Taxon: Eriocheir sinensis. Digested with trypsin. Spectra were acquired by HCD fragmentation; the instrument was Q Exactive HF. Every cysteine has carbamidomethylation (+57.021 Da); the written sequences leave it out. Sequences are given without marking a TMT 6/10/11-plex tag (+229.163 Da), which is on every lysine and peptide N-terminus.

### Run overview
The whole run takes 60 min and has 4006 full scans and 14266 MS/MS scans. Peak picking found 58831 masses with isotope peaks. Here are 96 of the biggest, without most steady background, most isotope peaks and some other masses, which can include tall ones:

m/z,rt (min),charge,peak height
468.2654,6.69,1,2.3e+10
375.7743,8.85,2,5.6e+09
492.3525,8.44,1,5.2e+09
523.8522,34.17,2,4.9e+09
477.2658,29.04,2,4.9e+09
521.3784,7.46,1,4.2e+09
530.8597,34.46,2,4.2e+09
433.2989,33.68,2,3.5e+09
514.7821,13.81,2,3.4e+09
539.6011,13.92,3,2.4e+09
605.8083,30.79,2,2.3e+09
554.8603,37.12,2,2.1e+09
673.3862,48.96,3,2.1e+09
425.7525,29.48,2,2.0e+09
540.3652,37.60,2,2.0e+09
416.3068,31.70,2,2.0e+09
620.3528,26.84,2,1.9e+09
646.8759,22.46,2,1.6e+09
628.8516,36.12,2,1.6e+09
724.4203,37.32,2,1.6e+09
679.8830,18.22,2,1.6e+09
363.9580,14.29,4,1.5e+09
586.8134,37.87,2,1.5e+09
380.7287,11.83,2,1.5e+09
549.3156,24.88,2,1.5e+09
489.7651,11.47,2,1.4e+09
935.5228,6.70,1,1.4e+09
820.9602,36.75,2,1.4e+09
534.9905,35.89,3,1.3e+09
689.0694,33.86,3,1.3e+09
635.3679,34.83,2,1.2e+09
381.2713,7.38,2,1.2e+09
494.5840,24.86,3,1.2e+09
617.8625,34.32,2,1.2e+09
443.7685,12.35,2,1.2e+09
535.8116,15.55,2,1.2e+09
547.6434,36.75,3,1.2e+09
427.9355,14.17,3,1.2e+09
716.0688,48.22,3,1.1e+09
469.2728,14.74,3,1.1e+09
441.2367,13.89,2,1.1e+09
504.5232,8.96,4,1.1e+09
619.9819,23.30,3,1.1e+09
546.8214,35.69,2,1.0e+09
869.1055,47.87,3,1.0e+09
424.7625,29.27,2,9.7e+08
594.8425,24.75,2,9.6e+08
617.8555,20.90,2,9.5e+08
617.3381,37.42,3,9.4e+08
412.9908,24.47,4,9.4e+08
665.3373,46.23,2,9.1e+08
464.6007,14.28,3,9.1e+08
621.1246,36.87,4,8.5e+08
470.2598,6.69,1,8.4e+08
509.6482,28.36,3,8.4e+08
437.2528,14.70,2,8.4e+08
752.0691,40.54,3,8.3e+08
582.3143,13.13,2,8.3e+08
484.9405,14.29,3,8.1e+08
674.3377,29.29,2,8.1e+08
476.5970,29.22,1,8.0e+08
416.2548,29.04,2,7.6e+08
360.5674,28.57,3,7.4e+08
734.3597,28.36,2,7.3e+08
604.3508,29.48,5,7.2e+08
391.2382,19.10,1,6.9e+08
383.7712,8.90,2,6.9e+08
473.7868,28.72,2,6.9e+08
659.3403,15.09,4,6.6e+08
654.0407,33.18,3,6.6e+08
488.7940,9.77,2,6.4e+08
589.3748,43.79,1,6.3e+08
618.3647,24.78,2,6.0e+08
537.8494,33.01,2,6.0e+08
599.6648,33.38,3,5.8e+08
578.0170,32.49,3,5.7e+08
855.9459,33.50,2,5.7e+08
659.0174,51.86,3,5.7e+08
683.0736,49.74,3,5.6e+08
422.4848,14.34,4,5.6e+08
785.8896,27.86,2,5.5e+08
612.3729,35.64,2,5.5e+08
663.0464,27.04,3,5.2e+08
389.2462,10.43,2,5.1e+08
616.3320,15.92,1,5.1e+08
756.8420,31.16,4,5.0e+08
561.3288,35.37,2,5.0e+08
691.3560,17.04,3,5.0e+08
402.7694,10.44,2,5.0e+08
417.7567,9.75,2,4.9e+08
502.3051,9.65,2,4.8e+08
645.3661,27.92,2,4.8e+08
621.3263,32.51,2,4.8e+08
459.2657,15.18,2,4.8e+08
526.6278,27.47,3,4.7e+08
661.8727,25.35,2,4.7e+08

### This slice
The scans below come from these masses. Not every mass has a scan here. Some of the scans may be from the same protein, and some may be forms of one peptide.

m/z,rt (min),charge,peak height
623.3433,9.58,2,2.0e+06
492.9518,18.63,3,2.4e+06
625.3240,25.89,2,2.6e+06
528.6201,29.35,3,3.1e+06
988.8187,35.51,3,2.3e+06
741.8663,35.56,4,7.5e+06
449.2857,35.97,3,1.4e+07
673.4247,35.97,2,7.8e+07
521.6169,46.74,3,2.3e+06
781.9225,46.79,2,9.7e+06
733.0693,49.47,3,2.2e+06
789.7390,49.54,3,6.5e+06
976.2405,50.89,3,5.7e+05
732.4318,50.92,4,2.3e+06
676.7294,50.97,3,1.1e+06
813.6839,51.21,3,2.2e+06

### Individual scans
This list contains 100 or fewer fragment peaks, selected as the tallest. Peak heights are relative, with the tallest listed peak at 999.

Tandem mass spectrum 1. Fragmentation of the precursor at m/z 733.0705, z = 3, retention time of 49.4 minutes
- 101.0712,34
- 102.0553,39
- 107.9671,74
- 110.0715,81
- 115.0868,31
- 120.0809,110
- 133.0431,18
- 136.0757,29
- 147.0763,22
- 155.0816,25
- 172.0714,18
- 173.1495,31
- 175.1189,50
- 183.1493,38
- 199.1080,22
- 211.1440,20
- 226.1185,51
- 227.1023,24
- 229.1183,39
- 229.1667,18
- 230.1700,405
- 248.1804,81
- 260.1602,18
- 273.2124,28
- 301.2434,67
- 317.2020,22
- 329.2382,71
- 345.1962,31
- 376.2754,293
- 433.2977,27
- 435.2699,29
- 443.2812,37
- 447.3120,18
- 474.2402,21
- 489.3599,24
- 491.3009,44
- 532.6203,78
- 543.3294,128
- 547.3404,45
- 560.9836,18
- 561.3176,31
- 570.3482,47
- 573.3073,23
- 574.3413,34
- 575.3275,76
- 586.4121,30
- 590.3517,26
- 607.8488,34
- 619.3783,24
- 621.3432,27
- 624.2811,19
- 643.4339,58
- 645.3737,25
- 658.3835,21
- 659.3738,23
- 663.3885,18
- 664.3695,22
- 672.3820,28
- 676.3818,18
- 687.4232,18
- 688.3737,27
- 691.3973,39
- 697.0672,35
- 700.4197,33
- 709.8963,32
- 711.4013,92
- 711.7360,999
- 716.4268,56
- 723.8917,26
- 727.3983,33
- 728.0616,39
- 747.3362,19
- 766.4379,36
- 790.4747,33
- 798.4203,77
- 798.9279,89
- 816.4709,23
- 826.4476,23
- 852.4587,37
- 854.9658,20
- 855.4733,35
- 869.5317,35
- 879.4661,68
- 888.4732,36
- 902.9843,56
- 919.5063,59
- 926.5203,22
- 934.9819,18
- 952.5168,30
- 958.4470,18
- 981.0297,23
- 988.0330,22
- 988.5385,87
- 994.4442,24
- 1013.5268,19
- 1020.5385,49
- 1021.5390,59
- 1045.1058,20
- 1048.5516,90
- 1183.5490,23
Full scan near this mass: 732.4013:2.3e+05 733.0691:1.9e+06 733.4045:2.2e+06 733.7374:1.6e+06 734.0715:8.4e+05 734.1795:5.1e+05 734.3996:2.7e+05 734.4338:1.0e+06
Marked peaks: {"y1": 376.2754, "y2": 491.3009, "y7^2": 575.3275, "y13^2": 934.9819, "b1": 329.2382, "b2": 443.2812, "b3": 590.3517, "b4": 691.3973, "b6": 919.5063, "b7": 1048.5516, "b9^2": 659.3738, "b10^2": 723.8917, "y3-64": 574.3413, "y4-64": 687.4232, "y5-64": 816.4709, "y7-64^2": 543.3294, "y13-64^2": 902.9843, "a1": 301.2434, "prec-64^3": 711.7360, "prec-17^3": 727.3983, "immonium E": 102.0553, "immonium F": 120.0809, "tag ion": 230.1700}
ID: VNFTVEEIRELM[Oxidation]DK (almost certain)

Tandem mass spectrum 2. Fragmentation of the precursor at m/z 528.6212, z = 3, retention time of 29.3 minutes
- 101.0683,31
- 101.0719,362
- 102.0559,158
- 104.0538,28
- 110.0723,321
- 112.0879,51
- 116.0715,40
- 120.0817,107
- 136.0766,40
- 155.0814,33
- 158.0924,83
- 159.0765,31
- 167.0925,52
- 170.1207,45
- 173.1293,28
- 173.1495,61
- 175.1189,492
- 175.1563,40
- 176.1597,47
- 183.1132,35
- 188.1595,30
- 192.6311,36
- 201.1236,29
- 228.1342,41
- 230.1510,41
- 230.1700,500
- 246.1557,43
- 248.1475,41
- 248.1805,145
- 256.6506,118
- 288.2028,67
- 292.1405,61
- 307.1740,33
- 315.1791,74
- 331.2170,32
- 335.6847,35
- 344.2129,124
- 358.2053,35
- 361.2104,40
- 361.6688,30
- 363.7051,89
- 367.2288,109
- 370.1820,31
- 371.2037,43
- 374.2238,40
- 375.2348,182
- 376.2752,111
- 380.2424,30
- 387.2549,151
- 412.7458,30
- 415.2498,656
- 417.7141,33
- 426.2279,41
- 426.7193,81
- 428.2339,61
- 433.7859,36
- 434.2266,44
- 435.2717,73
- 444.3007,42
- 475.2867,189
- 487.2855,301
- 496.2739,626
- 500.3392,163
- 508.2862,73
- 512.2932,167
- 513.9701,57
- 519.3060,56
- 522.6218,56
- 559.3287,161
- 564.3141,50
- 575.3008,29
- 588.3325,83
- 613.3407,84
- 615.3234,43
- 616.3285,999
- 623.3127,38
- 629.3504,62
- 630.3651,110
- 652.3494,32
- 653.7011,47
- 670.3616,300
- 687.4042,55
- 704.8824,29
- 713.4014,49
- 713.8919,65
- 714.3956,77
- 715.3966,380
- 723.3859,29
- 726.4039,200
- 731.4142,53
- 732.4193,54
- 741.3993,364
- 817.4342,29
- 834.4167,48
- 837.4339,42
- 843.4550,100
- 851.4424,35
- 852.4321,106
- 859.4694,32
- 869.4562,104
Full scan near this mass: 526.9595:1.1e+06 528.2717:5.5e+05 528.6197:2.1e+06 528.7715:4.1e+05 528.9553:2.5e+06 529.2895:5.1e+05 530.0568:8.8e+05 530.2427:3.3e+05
Marked peaks: {"y1": 175.1189, "y2": 288.2028, "y3": 375.2348, "y4": 512.2932, "y4^2": 256.6506, "y5": 613.3407, "y5^2": 307.1740, "y6": 670.3616, "y6^2": 335.6847, "y7": 741.3993, "y7^2": 371.2037, "y8": 869.4562, "b2": 487.2855, "b3": 616.3285, "b4": 715.3966, "b5": 843.4550, "y1-17": 158.0924, "y3-17": 358.2053, "y6-18": 652.3494, "y7-18": 723.3859, "y8-18": 851.4424, "y8-17": 852.4321, "y8-18^2": 426.2279, "y8-17^2": 426.7193, "a3": 588.3325, "a4": 687.4042, "prec-18^3": 522.6218, "internal GT": 159.0765, "internal SI-28": 173.1293, "internal SI-18": 183.1132, "internal SI": 201.1236, "internal VQ": 228.1342, "immonium Q": 101.0719, "immonium E": 102.0559, "immonium H": 110.0723, "immonium R-17": 112.0879, "tag ion": 230.1700}
ID: WAEVQAGTHSIR (almost certain)

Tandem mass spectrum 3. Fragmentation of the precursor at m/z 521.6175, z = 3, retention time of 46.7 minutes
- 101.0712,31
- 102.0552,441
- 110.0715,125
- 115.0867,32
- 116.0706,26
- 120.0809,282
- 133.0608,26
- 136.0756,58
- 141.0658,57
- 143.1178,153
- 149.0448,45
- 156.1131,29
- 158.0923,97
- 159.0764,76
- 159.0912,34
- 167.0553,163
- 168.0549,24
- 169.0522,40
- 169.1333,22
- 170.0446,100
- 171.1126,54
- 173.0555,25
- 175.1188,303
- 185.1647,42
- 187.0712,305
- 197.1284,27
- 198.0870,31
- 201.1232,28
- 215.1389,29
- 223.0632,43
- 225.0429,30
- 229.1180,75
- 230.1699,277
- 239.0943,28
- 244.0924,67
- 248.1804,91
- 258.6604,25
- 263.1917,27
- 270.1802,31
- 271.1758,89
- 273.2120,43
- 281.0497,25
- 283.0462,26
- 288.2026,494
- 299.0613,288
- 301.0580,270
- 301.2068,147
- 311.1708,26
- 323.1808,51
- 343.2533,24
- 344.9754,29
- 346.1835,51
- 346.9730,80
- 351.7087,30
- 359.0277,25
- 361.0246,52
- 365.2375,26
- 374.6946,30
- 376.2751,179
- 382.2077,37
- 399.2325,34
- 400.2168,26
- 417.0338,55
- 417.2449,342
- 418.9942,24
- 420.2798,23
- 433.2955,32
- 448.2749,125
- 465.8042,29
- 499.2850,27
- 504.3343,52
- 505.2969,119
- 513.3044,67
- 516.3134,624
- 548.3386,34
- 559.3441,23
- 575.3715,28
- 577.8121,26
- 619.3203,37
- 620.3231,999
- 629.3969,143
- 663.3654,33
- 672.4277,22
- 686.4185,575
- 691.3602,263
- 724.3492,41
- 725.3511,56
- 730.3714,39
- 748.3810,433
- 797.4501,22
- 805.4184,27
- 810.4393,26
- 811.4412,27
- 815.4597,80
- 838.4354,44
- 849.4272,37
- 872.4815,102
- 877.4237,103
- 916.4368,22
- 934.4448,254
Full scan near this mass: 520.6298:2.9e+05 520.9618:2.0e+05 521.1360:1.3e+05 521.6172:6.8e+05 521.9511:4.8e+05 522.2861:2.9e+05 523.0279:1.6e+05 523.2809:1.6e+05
Marked peaks: {"y1": 175.1188, "y2": 288.2026, "y3": 417.2449, "y4": 516.3134, "y4^2": 258.6604, "y5": 629.3969, "y6": 686.4185, "y7": 815.4597, "y8": 872.4815, "b1": 301.2068, "b2": 448.2749, "b3": 505.2969, "b4": 620.3231, "b5": 691.3602, "b6": 748.3810, "b7": 877.4237, "b8": 934.4448, "y1-17": 158.0923, "y2-17": 271.1758, "y3-18": 399.2325, "y3-17": 400.2168, "y4-17": 499.2850, "y7-18": 797.4501, "b6-18": 730.3714, "b8-18": 916.4368, "a1": 273.2120, "a2": 420.2798, "a5": 663.3654, "a7": 849.4272, "internal GL-28": 143.1178, "internal DA-28": 159.0764, "internal GL": 171.1126, "internal GD": 173.0555, "internal DA": 187.0712, "internal VE-28": 201.1232, "internal VE": 229.1180, "internal GDA": 244.0924, "internal GLV": 270.1802, "immonium E": 102.0552, "immonium F": 120.0809, "tag ion": 230.1699}
ID: AFGDAGEGLVELR (almost certain)

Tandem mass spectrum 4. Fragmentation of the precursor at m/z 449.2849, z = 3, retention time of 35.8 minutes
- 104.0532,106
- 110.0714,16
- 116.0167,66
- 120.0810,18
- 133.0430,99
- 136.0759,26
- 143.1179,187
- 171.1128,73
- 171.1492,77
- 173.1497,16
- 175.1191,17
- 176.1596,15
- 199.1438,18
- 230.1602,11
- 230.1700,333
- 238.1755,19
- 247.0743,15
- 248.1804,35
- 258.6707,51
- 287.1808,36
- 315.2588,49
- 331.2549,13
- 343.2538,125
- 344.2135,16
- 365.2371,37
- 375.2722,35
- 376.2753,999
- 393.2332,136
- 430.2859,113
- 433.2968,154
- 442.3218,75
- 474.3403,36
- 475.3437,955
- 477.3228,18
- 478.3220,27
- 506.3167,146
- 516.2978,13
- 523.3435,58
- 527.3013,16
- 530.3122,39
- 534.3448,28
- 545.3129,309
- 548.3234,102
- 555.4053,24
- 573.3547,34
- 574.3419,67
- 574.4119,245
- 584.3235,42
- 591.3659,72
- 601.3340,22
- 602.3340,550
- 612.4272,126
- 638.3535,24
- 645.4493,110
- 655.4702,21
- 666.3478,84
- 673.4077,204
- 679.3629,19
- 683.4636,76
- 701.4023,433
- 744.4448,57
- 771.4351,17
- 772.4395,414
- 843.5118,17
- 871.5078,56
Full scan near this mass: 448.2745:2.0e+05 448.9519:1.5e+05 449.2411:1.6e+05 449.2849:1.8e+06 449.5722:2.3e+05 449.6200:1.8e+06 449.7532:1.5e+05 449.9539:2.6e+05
Marked peaks: {"y1": 376.2753, "y2": 475.3437, "y2^2": 238.1755, "y3": 574.4119, "y4": 645.4493, "b1": 343.2538, "b2": 430.2859, "b3": 545.3129, "b4": 602.3340, "b5": 701.4023, "b6": 772.4395, "b7": 871.5078, "b3-18": 527.3013, "b4-18": 584.3235, "a1": 315.2588, "a4": 574.3419, "a5": 673.4077, "a6": 744.4448, "a7": 843.5118, "internal VA-28": 143.1179, "internal VA": 171.1128, "internal VV-28": 171.1492, "internal VV": 199.1438, "tag ion": 230.1700}
ID: LSN[Deamidated]GVAVVK (almost certain)

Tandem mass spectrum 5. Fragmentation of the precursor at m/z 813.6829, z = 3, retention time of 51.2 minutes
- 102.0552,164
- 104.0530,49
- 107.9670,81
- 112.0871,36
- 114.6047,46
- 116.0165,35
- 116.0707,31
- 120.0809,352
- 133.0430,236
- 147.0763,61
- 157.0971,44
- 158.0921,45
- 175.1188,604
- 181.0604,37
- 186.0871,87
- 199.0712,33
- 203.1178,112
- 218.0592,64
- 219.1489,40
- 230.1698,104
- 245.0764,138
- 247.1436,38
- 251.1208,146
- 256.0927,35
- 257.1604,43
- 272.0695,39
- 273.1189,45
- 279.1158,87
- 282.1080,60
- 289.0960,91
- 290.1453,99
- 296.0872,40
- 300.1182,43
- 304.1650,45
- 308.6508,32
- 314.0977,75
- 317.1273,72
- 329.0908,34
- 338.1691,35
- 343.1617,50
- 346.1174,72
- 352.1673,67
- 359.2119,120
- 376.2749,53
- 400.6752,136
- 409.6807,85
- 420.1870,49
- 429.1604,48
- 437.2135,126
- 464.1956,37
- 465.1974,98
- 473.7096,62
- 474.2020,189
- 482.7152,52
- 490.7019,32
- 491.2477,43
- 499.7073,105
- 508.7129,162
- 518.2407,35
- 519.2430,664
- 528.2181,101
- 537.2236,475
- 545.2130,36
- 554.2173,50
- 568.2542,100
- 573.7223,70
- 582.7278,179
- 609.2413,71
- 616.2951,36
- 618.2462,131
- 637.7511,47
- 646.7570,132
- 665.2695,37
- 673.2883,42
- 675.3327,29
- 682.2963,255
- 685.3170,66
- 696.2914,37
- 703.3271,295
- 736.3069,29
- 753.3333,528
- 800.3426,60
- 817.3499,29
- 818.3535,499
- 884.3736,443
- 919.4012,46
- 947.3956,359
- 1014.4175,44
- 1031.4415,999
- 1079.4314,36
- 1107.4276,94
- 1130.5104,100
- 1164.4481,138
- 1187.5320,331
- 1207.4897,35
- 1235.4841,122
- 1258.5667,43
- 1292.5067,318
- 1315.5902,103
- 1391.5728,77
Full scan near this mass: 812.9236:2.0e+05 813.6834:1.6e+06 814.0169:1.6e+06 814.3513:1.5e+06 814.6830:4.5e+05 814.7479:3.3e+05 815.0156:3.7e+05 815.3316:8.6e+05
Marked peaks: {"y1": 175.1188, "y2": 290.1453, "y3": 437.2135, "y4": 568.2542, "y5": 682.2963, "y6": 753.3333, "b1": 359.2119, "b2": 519.2430, "b3": 616.2951, "b4": 703.3271, "b5": 818.3535, "b6": 947.3956, "b7": 1107.4276, "b8": 1164.4481, "b9": 1235.4841, "b10": 1292.5067, "b11": 1391.5728, "y1-17": 158.0921, "y2-17": 273.1189, "y3-17": 420.1870, "y5-17": 665.2695, "y6-17": 736.3069, "b4-18": 685.3170, "b5-18": 800.3426, "a2": 491.2477, "a4": 675.3327, "a6": 919.4012, "a7": 1079.4314, "a9": 1207.4897, "internal GV": 157.0971, "internal AN": 186.0871, "internal CG": 218.0592, "internal VF-28": 219.1489, "internal DE": 245.0764, "internal VF": 247.1436, "internal MF-28": 251.1208, "internal MF": 279.1158, "internal PSD-18": 282.1080, "internal CGA": 289.0960, "internal PSD": 300.1182, "internal GVF": 304.1650, "internal ANM": 317.1273, "internal CGAG": 346.1174, "internal PSDE": 429.1604, "internal ANMF": 464.1956, "immonium E": 102.0552, "immonium M": 104.0530, "immonium R-17": 112.0871, "immonium F": 120.0809, "immonium C(cam)": 133.0430, "tag ion": 230.1698}
ID: ECPSDECGAGVFM[Oxidation]ANMFDR at M+1 (highly likely)

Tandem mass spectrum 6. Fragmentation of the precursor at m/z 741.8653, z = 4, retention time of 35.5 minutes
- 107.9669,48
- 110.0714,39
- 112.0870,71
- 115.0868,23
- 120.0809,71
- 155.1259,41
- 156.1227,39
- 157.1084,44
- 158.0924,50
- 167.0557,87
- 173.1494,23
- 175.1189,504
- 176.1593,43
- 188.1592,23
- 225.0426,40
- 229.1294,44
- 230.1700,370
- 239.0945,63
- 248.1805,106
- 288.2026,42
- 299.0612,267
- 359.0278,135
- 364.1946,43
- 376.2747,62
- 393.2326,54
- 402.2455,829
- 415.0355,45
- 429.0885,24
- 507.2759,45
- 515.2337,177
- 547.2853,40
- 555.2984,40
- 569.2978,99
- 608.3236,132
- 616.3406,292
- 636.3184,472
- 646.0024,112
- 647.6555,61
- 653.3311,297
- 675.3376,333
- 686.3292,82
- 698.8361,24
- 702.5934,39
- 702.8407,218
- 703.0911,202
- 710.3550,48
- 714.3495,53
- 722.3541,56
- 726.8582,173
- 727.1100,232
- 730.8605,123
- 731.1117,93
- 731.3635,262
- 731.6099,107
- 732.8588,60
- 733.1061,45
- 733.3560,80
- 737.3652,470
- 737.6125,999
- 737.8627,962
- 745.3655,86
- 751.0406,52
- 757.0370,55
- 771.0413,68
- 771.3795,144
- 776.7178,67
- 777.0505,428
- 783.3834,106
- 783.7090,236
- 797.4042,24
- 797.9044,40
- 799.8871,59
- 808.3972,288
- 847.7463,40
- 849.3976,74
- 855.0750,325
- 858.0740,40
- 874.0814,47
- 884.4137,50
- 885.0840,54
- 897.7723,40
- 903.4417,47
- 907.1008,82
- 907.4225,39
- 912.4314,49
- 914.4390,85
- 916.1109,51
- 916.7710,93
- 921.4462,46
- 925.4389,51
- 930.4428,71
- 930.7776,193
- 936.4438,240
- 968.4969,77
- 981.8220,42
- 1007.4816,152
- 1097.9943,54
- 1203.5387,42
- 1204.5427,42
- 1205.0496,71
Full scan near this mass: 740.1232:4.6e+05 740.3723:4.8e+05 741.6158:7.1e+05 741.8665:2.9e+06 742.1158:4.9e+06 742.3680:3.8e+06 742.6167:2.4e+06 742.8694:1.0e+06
Marked peaks: {"y1": 175.1189, "y4": 402.2455, "y6": 616.3406, "y7": 731.3635, "y9": 1007.4816, "y12^2": 808.3972, "y14^2": 914.4390, "y18^3": 777.0505, "y21^3": 858.0740, "b1": 393.2326, "b3": 507.2759, "b4": 636.3184, "b5": 783.3834, "b8^2": 569.2978, "b10^2": 675.3376, "b13^3": 653.3311, "b15^3": 745.3655, "b16^3": 783.7090, "b18^3": 855.0750, "b19^3": 874.0814, "b20^3": 907.1008, "b21^3": 930.7776, "y1-18": 157.1084, "y1-17": 158.0924, "y2-17": 229.1294, "y12-17^2": 799.8871, "a4": 608.3236, "prec-18^4": 737.3652, "prec-17^4": 737.6125, "internal KD[Cation:Na]FE": 771.3795, "immonium R-17": 112.0870, "immonium F": 120.0809, "tag ion": 230.1700, "prec-17^4 iso1": 737.8627}
ID: YGGEFPTRPDNKDFEDVDGVAR and a sodium ion in place of a proton (+21.982 Da), position not fixed by the fragments (highly likely)

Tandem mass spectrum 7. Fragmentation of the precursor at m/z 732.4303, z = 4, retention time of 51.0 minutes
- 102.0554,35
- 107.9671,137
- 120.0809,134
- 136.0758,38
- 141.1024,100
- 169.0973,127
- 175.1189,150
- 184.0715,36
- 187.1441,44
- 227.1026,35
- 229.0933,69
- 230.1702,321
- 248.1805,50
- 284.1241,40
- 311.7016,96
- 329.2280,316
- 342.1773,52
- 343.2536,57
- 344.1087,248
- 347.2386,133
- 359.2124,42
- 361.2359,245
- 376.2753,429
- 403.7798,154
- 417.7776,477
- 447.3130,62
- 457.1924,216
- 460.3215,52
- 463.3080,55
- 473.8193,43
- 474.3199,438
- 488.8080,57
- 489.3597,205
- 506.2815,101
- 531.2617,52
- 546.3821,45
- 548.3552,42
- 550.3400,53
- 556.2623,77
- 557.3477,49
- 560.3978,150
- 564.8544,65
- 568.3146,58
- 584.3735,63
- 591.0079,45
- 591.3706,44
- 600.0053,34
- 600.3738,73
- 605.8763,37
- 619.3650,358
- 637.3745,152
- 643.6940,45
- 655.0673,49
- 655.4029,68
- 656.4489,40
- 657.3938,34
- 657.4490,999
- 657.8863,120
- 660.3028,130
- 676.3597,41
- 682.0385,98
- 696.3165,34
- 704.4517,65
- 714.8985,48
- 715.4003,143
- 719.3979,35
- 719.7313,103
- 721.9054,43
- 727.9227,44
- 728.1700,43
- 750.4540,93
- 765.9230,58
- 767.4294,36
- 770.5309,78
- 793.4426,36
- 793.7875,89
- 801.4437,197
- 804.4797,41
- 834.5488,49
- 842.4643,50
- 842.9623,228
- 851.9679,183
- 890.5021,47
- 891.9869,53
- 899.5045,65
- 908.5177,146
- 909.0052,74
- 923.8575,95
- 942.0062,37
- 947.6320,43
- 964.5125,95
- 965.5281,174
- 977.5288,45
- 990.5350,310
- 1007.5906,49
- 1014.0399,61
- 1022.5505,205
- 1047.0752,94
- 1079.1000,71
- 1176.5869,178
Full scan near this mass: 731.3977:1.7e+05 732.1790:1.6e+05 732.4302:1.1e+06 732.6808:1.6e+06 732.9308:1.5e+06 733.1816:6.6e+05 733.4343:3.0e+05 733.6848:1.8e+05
Marked peaks: {"y1": 376.2753, "y2": 489.3597, "y3": 560.3978, "y4": 657.4490, "y4^2": 329.2280, "y5": 770.5309, "b1": 343.2536, "b6^2": 564.8544, "b7^2": 600.3738, "b8^2": 657.8863, "b9^2": 715.4003, "b10^2": 765.9230, "b11^2": 801.4437, "b12^2": 851.9679, "b14^2": 965.5281, "b15^2": 1022.5505, "b16^2": 1079.1000, "b7-18^2": 591.3706, "b12-18^2": 842.9623, "b13-18^2": 899.5045, "b15-17^2": 1014.0399, "prec-18^4": 727.9227, "prec-17^4": 728.1700, "internal INN": 342.1773, "immonium E": 102.0554, "tag ion": 230.1702}
ID: LVEAEKAN[Deamidated]DTATINNLLPAIK (highly likely)

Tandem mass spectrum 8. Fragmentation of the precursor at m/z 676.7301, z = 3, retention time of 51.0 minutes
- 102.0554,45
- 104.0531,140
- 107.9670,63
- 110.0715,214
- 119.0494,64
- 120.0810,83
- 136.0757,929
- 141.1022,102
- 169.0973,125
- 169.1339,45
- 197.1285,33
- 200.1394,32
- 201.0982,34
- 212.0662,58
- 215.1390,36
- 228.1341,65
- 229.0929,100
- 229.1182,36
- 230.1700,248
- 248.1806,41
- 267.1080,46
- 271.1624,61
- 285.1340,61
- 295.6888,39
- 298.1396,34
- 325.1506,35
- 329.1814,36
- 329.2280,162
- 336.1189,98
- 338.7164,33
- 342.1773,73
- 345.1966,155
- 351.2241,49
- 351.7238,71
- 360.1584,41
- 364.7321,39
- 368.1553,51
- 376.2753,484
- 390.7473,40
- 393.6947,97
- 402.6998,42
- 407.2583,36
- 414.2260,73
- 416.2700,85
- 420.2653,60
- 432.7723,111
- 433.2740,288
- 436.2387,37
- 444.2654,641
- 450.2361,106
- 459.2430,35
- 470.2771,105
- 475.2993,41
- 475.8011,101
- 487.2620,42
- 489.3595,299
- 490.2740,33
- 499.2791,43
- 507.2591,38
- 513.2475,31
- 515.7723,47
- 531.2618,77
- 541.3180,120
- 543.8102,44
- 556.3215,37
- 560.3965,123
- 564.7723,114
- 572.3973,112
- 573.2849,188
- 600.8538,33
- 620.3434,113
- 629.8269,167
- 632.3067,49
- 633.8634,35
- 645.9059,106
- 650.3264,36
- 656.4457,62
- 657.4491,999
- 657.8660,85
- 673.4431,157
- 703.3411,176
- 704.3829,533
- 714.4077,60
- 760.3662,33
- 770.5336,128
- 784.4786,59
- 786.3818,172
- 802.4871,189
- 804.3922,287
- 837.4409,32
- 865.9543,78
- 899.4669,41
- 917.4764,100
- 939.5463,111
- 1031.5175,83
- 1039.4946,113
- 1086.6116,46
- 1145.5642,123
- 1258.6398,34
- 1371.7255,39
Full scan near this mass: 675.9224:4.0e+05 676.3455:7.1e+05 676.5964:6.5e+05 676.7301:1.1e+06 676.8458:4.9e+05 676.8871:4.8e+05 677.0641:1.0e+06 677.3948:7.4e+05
Relative to scan 7, the neutral mass is about 898.52 Da lighter. The peaks in common include that scan's y1, y2, y3, y4, y4^2 and y5.
Marked peaks: {"y1": 376.2753, "y2": 489.3595, "y3": 560.3965, "y4": 657.4491, "y4^2": 329.2280, "y5": 770.5336, "b3": 531.2618, "b4": 632.3067, "b5": 703.3411, "b6": 804.3922, "b7": 917.4764, "b8": 1031.5175, "b9": 1145.5642, "b10": 1258.6398, "b11": 1371.7255, "b3-18": 513.2475, "b6-18": 786.3818, "b7-18": 899.4669, "internal TIN": 329.1814, "internal INN": 342.1773, "tag ion": 230.1700}
ID: AN[Deamidated]DTATINNLLPAIK (highly likely)

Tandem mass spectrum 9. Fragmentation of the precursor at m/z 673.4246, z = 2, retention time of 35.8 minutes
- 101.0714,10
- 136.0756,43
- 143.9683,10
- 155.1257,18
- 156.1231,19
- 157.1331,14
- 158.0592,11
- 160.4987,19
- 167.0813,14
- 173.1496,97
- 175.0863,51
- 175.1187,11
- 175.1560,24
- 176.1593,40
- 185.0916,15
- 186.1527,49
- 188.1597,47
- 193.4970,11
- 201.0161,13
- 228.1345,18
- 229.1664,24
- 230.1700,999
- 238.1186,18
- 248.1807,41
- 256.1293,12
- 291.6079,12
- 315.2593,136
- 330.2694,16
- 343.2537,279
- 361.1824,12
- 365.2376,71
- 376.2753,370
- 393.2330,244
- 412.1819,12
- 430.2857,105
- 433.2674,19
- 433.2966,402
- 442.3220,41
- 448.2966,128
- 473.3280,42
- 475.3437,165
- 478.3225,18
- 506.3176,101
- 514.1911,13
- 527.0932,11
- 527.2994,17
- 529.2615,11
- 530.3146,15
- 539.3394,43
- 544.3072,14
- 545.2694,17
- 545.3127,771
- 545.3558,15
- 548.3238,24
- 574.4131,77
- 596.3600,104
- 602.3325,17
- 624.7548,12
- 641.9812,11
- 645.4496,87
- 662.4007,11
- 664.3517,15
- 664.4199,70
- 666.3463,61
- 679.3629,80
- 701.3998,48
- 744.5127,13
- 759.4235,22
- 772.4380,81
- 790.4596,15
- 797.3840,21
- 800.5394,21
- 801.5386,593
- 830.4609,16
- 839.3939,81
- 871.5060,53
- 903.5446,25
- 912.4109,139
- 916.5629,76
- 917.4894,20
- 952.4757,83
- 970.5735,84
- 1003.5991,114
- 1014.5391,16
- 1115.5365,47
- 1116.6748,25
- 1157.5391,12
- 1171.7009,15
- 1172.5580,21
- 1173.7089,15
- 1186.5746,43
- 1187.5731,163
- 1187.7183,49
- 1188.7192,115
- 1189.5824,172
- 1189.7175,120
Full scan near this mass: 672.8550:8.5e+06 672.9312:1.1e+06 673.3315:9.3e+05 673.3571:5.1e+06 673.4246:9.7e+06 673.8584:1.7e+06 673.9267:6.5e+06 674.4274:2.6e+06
Same neutral mass as scan 4, at another charge and at about the same time. Shared peaks include scan 4's b4, b5, b6, b7, y1, y2, y3 and y4.
Marked peaks: {"y1": 376.2753, "y2": 475.3437, "y3": 574.4131, "y4": 645.4496, "y5": 744.5127, "y6": 801.5386, "y7": 916.5629, "y8": 1003.5991, "b1": 343.2537, "b2": 430.2857, "b3": 545.3127, "b4": 602.3325, "b5": 701.3998, "b6": 772.4380, "b7": 871.5060, "b8": 970.5735, "b3-18": 527.2994, "a1": 315.2593, "prec-18^2": 664.4199, "internal GVA": 228.1345, "tag ion": 230.1700}
ID: LSN[Deamidated]GVAVVK (almost certain)

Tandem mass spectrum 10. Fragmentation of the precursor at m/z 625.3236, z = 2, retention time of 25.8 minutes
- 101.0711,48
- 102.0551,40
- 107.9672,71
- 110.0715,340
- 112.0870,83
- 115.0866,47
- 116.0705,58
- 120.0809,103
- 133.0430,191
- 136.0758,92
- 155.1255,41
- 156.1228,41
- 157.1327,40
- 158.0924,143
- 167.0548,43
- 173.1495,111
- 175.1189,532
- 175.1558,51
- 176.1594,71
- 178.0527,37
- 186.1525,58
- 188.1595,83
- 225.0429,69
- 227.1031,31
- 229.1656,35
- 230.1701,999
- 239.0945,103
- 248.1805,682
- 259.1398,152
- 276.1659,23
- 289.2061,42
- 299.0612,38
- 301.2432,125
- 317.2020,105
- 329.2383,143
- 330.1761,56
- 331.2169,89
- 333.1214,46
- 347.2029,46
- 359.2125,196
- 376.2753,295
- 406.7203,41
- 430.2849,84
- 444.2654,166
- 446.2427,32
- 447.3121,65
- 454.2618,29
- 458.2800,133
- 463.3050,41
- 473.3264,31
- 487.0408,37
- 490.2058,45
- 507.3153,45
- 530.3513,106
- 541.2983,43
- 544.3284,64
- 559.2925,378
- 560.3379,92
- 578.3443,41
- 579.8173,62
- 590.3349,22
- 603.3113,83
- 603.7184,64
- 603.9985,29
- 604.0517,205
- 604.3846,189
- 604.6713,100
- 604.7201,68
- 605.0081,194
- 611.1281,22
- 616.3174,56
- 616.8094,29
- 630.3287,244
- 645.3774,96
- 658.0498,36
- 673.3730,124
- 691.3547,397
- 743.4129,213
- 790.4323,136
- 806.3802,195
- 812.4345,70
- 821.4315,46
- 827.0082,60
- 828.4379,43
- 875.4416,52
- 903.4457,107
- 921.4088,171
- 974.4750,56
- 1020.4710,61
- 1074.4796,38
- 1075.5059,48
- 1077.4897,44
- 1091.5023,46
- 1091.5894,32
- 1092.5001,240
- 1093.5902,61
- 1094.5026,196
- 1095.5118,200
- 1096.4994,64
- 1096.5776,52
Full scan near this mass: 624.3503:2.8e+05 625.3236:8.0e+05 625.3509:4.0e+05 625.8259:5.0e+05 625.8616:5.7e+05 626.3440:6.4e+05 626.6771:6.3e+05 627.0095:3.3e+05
Marked peaks: {"y1": 175.1189, "y2": 276.1659, "y3": 347.2029, "y6": 691.3547, "y7": 806.3802, "y8": 921.4088, "b1": 329.2383, "b2": 444.2654, "b3": 559.2925, "b4": 630.3287, "b5": 743.4129, "b6": 903.4457, "b7": 974.4750, "y1-17": 158.0924, "y2-17": 259.1398, "y3-17": 330.1761, "y4-17": 490.2058, "a1": 301.2432, "prec-18^2": 616.3174, "prec-17^2": 616.8094, "internal CAT": 333.1214, "immonium R-17": 112.0870, "immonium C(cam)": 133.0430, "tag ion": 230.1701}
ID: VN[Deamidated]DALCATR (almost certain)

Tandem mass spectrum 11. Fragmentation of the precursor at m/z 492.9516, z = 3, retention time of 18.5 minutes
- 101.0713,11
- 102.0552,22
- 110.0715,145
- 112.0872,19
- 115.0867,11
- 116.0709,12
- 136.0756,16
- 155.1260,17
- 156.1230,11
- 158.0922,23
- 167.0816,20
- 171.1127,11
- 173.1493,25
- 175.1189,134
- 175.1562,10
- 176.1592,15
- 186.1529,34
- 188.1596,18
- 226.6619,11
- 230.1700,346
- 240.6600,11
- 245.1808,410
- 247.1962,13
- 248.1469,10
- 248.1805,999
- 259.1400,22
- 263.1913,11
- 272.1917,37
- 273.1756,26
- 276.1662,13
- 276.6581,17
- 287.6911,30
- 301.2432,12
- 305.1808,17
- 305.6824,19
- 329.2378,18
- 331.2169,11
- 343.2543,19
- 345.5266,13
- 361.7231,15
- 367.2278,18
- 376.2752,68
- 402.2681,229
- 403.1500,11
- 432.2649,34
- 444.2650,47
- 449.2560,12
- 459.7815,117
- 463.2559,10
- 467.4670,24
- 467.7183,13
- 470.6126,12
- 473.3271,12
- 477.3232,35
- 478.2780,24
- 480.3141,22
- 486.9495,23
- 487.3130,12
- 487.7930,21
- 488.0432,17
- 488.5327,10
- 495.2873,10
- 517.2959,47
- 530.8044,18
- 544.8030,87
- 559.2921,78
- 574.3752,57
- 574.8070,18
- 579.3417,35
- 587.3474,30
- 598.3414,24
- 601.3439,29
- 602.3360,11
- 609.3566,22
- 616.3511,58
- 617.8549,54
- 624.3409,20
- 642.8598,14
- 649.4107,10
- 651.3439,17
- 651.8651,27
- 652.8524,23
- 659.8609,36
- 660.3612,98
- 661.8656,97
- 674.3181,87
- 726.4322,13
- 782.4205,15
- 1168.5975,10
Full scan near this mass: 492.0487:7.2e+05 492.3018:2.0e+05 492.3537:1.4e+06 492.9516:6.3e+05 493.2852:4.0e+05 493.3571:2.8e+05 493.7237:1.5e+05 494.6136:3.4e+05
Marked peaks: {"y1": 175.1189, "y2": 276.1662, "y5^2": 402.2681, "y6^2": 459.7815, "y7^2": 517.2959, "y8^2": 574.8070, "b1": 329.2378, "b2": 444.2650, "b3": 559.2921, "b4": 674.3181, "b6^2": 544.8030, "b7^2": 601.3439, "b8^2": 651.8651, "y1-17": 158.0922, "y2-17": 259.1400, "b8-18^2": 642.8598, "a1": 301.2432, "prec-18^3": 486.9495, "immonium R-17": 112.0872, "tag ion": 230.1700}
ID: VDDN[Deamidated]GKITR (almost certain)

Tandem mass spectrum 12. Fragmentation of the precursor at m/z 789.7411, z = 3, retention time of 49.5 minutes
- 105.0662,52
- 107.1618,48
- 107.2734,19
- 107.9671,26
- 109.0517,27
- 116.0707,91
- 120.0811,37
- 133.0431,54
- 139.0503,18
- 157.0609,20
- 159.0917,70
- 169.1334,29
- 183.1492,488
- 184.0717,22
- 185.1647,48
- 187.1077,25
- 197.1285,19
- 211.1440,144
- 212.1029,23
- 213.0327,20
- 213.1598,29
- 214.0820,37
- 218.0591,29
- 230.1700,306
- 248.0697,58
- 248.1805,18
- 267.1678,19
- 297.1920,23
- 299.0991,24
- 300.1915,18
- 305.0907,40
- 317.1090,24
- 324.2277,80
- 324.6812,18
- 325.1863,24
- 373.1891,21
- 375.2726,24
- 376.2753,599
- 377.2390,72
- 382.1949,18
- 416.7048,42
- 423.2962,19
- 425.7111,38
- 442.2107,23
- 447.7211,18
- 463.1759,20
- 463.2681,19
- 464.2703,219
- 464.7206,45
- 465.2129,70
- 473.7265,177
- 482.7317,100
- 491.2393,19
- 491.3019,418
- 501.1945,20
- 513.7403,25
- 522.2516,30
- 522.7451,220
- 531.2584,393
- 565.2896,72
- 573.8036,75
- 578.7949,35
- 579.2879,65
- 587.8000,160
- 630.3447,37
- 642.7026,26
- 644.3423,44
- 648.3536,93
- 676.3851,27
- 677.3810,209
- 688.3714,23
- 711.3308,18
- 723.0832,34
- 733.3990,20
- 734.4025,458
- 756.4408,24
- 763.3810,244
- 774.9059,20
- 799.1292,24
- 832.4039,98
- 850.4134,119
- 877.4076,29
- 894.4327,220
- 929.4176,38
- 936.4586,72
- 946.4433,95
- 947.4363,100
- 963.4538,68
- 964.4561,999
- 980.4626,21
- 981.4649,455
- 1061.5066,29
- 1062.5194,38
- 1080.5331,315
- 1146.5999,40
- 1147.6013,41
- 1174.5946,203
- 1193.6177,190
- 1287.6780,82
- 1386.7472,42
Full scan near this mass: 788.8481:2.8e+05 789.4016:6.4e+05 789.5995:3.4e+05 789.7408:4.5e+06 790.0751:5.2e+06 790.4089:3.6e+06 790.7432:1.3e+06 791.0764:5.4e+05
Marked peaks: {"y1": 376.2753, "y2": 491.3019, "y3": 677.3810, "y4": 734.4025, "y5": 894.4327, "y5^2": 447.7211, "y6": 981.4649, "y6^2": 491.2393, "y7": 1080.5331, "y8": 1193.6177, "b1": 377.2390, "b2": 464.2703, "b4": 648.3536, "b5": 763.3810, "b6": 850.4134, "b7": 964.4561, "b8": 1061.5066, "b9": 1174.5946, "b10": 1287.6780, "b11": 1386.7472, "y5-17": 877.4076, "y6-18": 963.4538, "y7-18": 1062.5194, "b4-18": 630.3447, "b6-18": 832.4039, "b7-18": 946.4433, "b7-17": 947.4363, "a7": 936.4586, "a9": 1146.5999, "internal PI-28": 183.1492, "internal IV-28": 185.1647, "internal VS": 187.1077, "internal PI": 211.1440, "internal NP": 212.1029, "internal IV": 213.1598, "internal CG": 218.0591, "internal SC": 248.0697, "internal N[Deamidated]SN-18": 299.0991, "internal IVS": 300.1915, "internal SCG": 305.0907, "internal N[Deamidated]SN": 317.1090, "internal PII": 324.2277, "internal NPI": 325.1863, "internal PIIV": 423.2962, "internal PSN[Deamidated]SN": 501.1945, "immonium F": 120.0811, "immonium C(cam)": 133.0431, "immonium W": 159.0917, "tag ion": 230.1700, "a9 iso1": 1147.6013}
ID: FSPSN[Deamidated]SNPIIVSCGWDK (almost certain)

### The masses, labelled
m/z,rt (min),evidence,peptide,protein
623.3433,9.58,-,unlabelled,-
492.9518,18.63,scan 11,VDDN[Deamidated]GKITR,Ubiquitin-ribosomal protein eS31 fusion protein (D7RF65)
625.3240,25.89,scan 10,VN[Deamidated]DALCATR,HSP60
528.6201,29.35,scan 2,WAEVQAGTHSIR,Hemocyanin subunit 1 (A0A8K1X2Y2)
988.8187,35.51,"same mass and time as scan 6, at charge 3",YGGEFPTRPDNKDFEDVDGVAR + a sodium ion in place of a proton (+21.982 Da) (site open),Hemocyanin subunit 1 (A0A8K1X2Y2)
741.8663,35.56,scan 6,"YGGEFPTRPDNKDFEDVDGVAR plus a sodium ion in place of a proton (+21.982 Da), site not determined",Hemocyanin subunit 1 (A0A8K1X2Y2)
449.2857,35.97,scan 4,LSN[Deamidated]GVAVVK,HSP60
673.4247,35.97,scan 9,LSN[Deamidated]GVAVVK,HSP60
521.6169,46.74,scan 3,AFGDAGEGLVELR,Prohibitin (I1E3K0)
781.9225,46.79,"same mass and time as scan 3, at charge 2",AFGDAGEGLVELR,Prohibitin (I1E3K0)
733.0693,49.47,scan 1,VNFTVEEIRELM[Oxidation]DK,EF2
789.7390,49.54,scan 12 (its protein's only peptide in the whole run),FSPSN[Deamidated]SNPIIVSCGWDK,Small ribosomal subunit protein RACK1 (A0A0N9EIN2) (rests on one peptide)
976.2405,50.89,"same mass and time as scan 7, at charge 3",LVEAEKAN[Deamidated]DTATINNLLPAIK,MnSOD
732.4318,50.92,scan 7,LVEAEKAN[Deamidated]DTATINNLLPAIK,MnSOD
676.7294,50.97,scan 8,AN[Deamidated]DTATINNLLPAIK,MnSOD
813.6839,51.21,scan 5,ECPSDECGAGVFM[Oxidation]ANMFDR at M+1,Ubiquitin-ribosomal protein eS31 fusion protein (D7RF65)

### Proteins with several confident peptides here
- Scans 2 and 6: 2 peptides of Hemocyanin subunit 1 (A0A8K1X2Y2, Eriocheir sinensis). These scans cover residues 262-283 and 504-515 of its 649 residues.
- Scans 4, 9 and 10: 2 peptides of Heat shock protein 60 (HSP60, A0A0H4ADE0, Eriocheir sinensis). These scans cover residues 396-404 and 420-428 of its 577 residues.
- Scans 5 and 11: 2 peptides of Ubiquitin-ribosomal protein eS31 fusion protein (D7RF65, Eriocheir sinensis). These scans cover residues 108-116 and 120-138 of its 154 residues.
- Scans 7 and 8: 2 peptides of superoxide dismutase (MnSOD, I6LKW8, Eriocheir sinensis). These scans cover residues 129-149 of its 286 residues.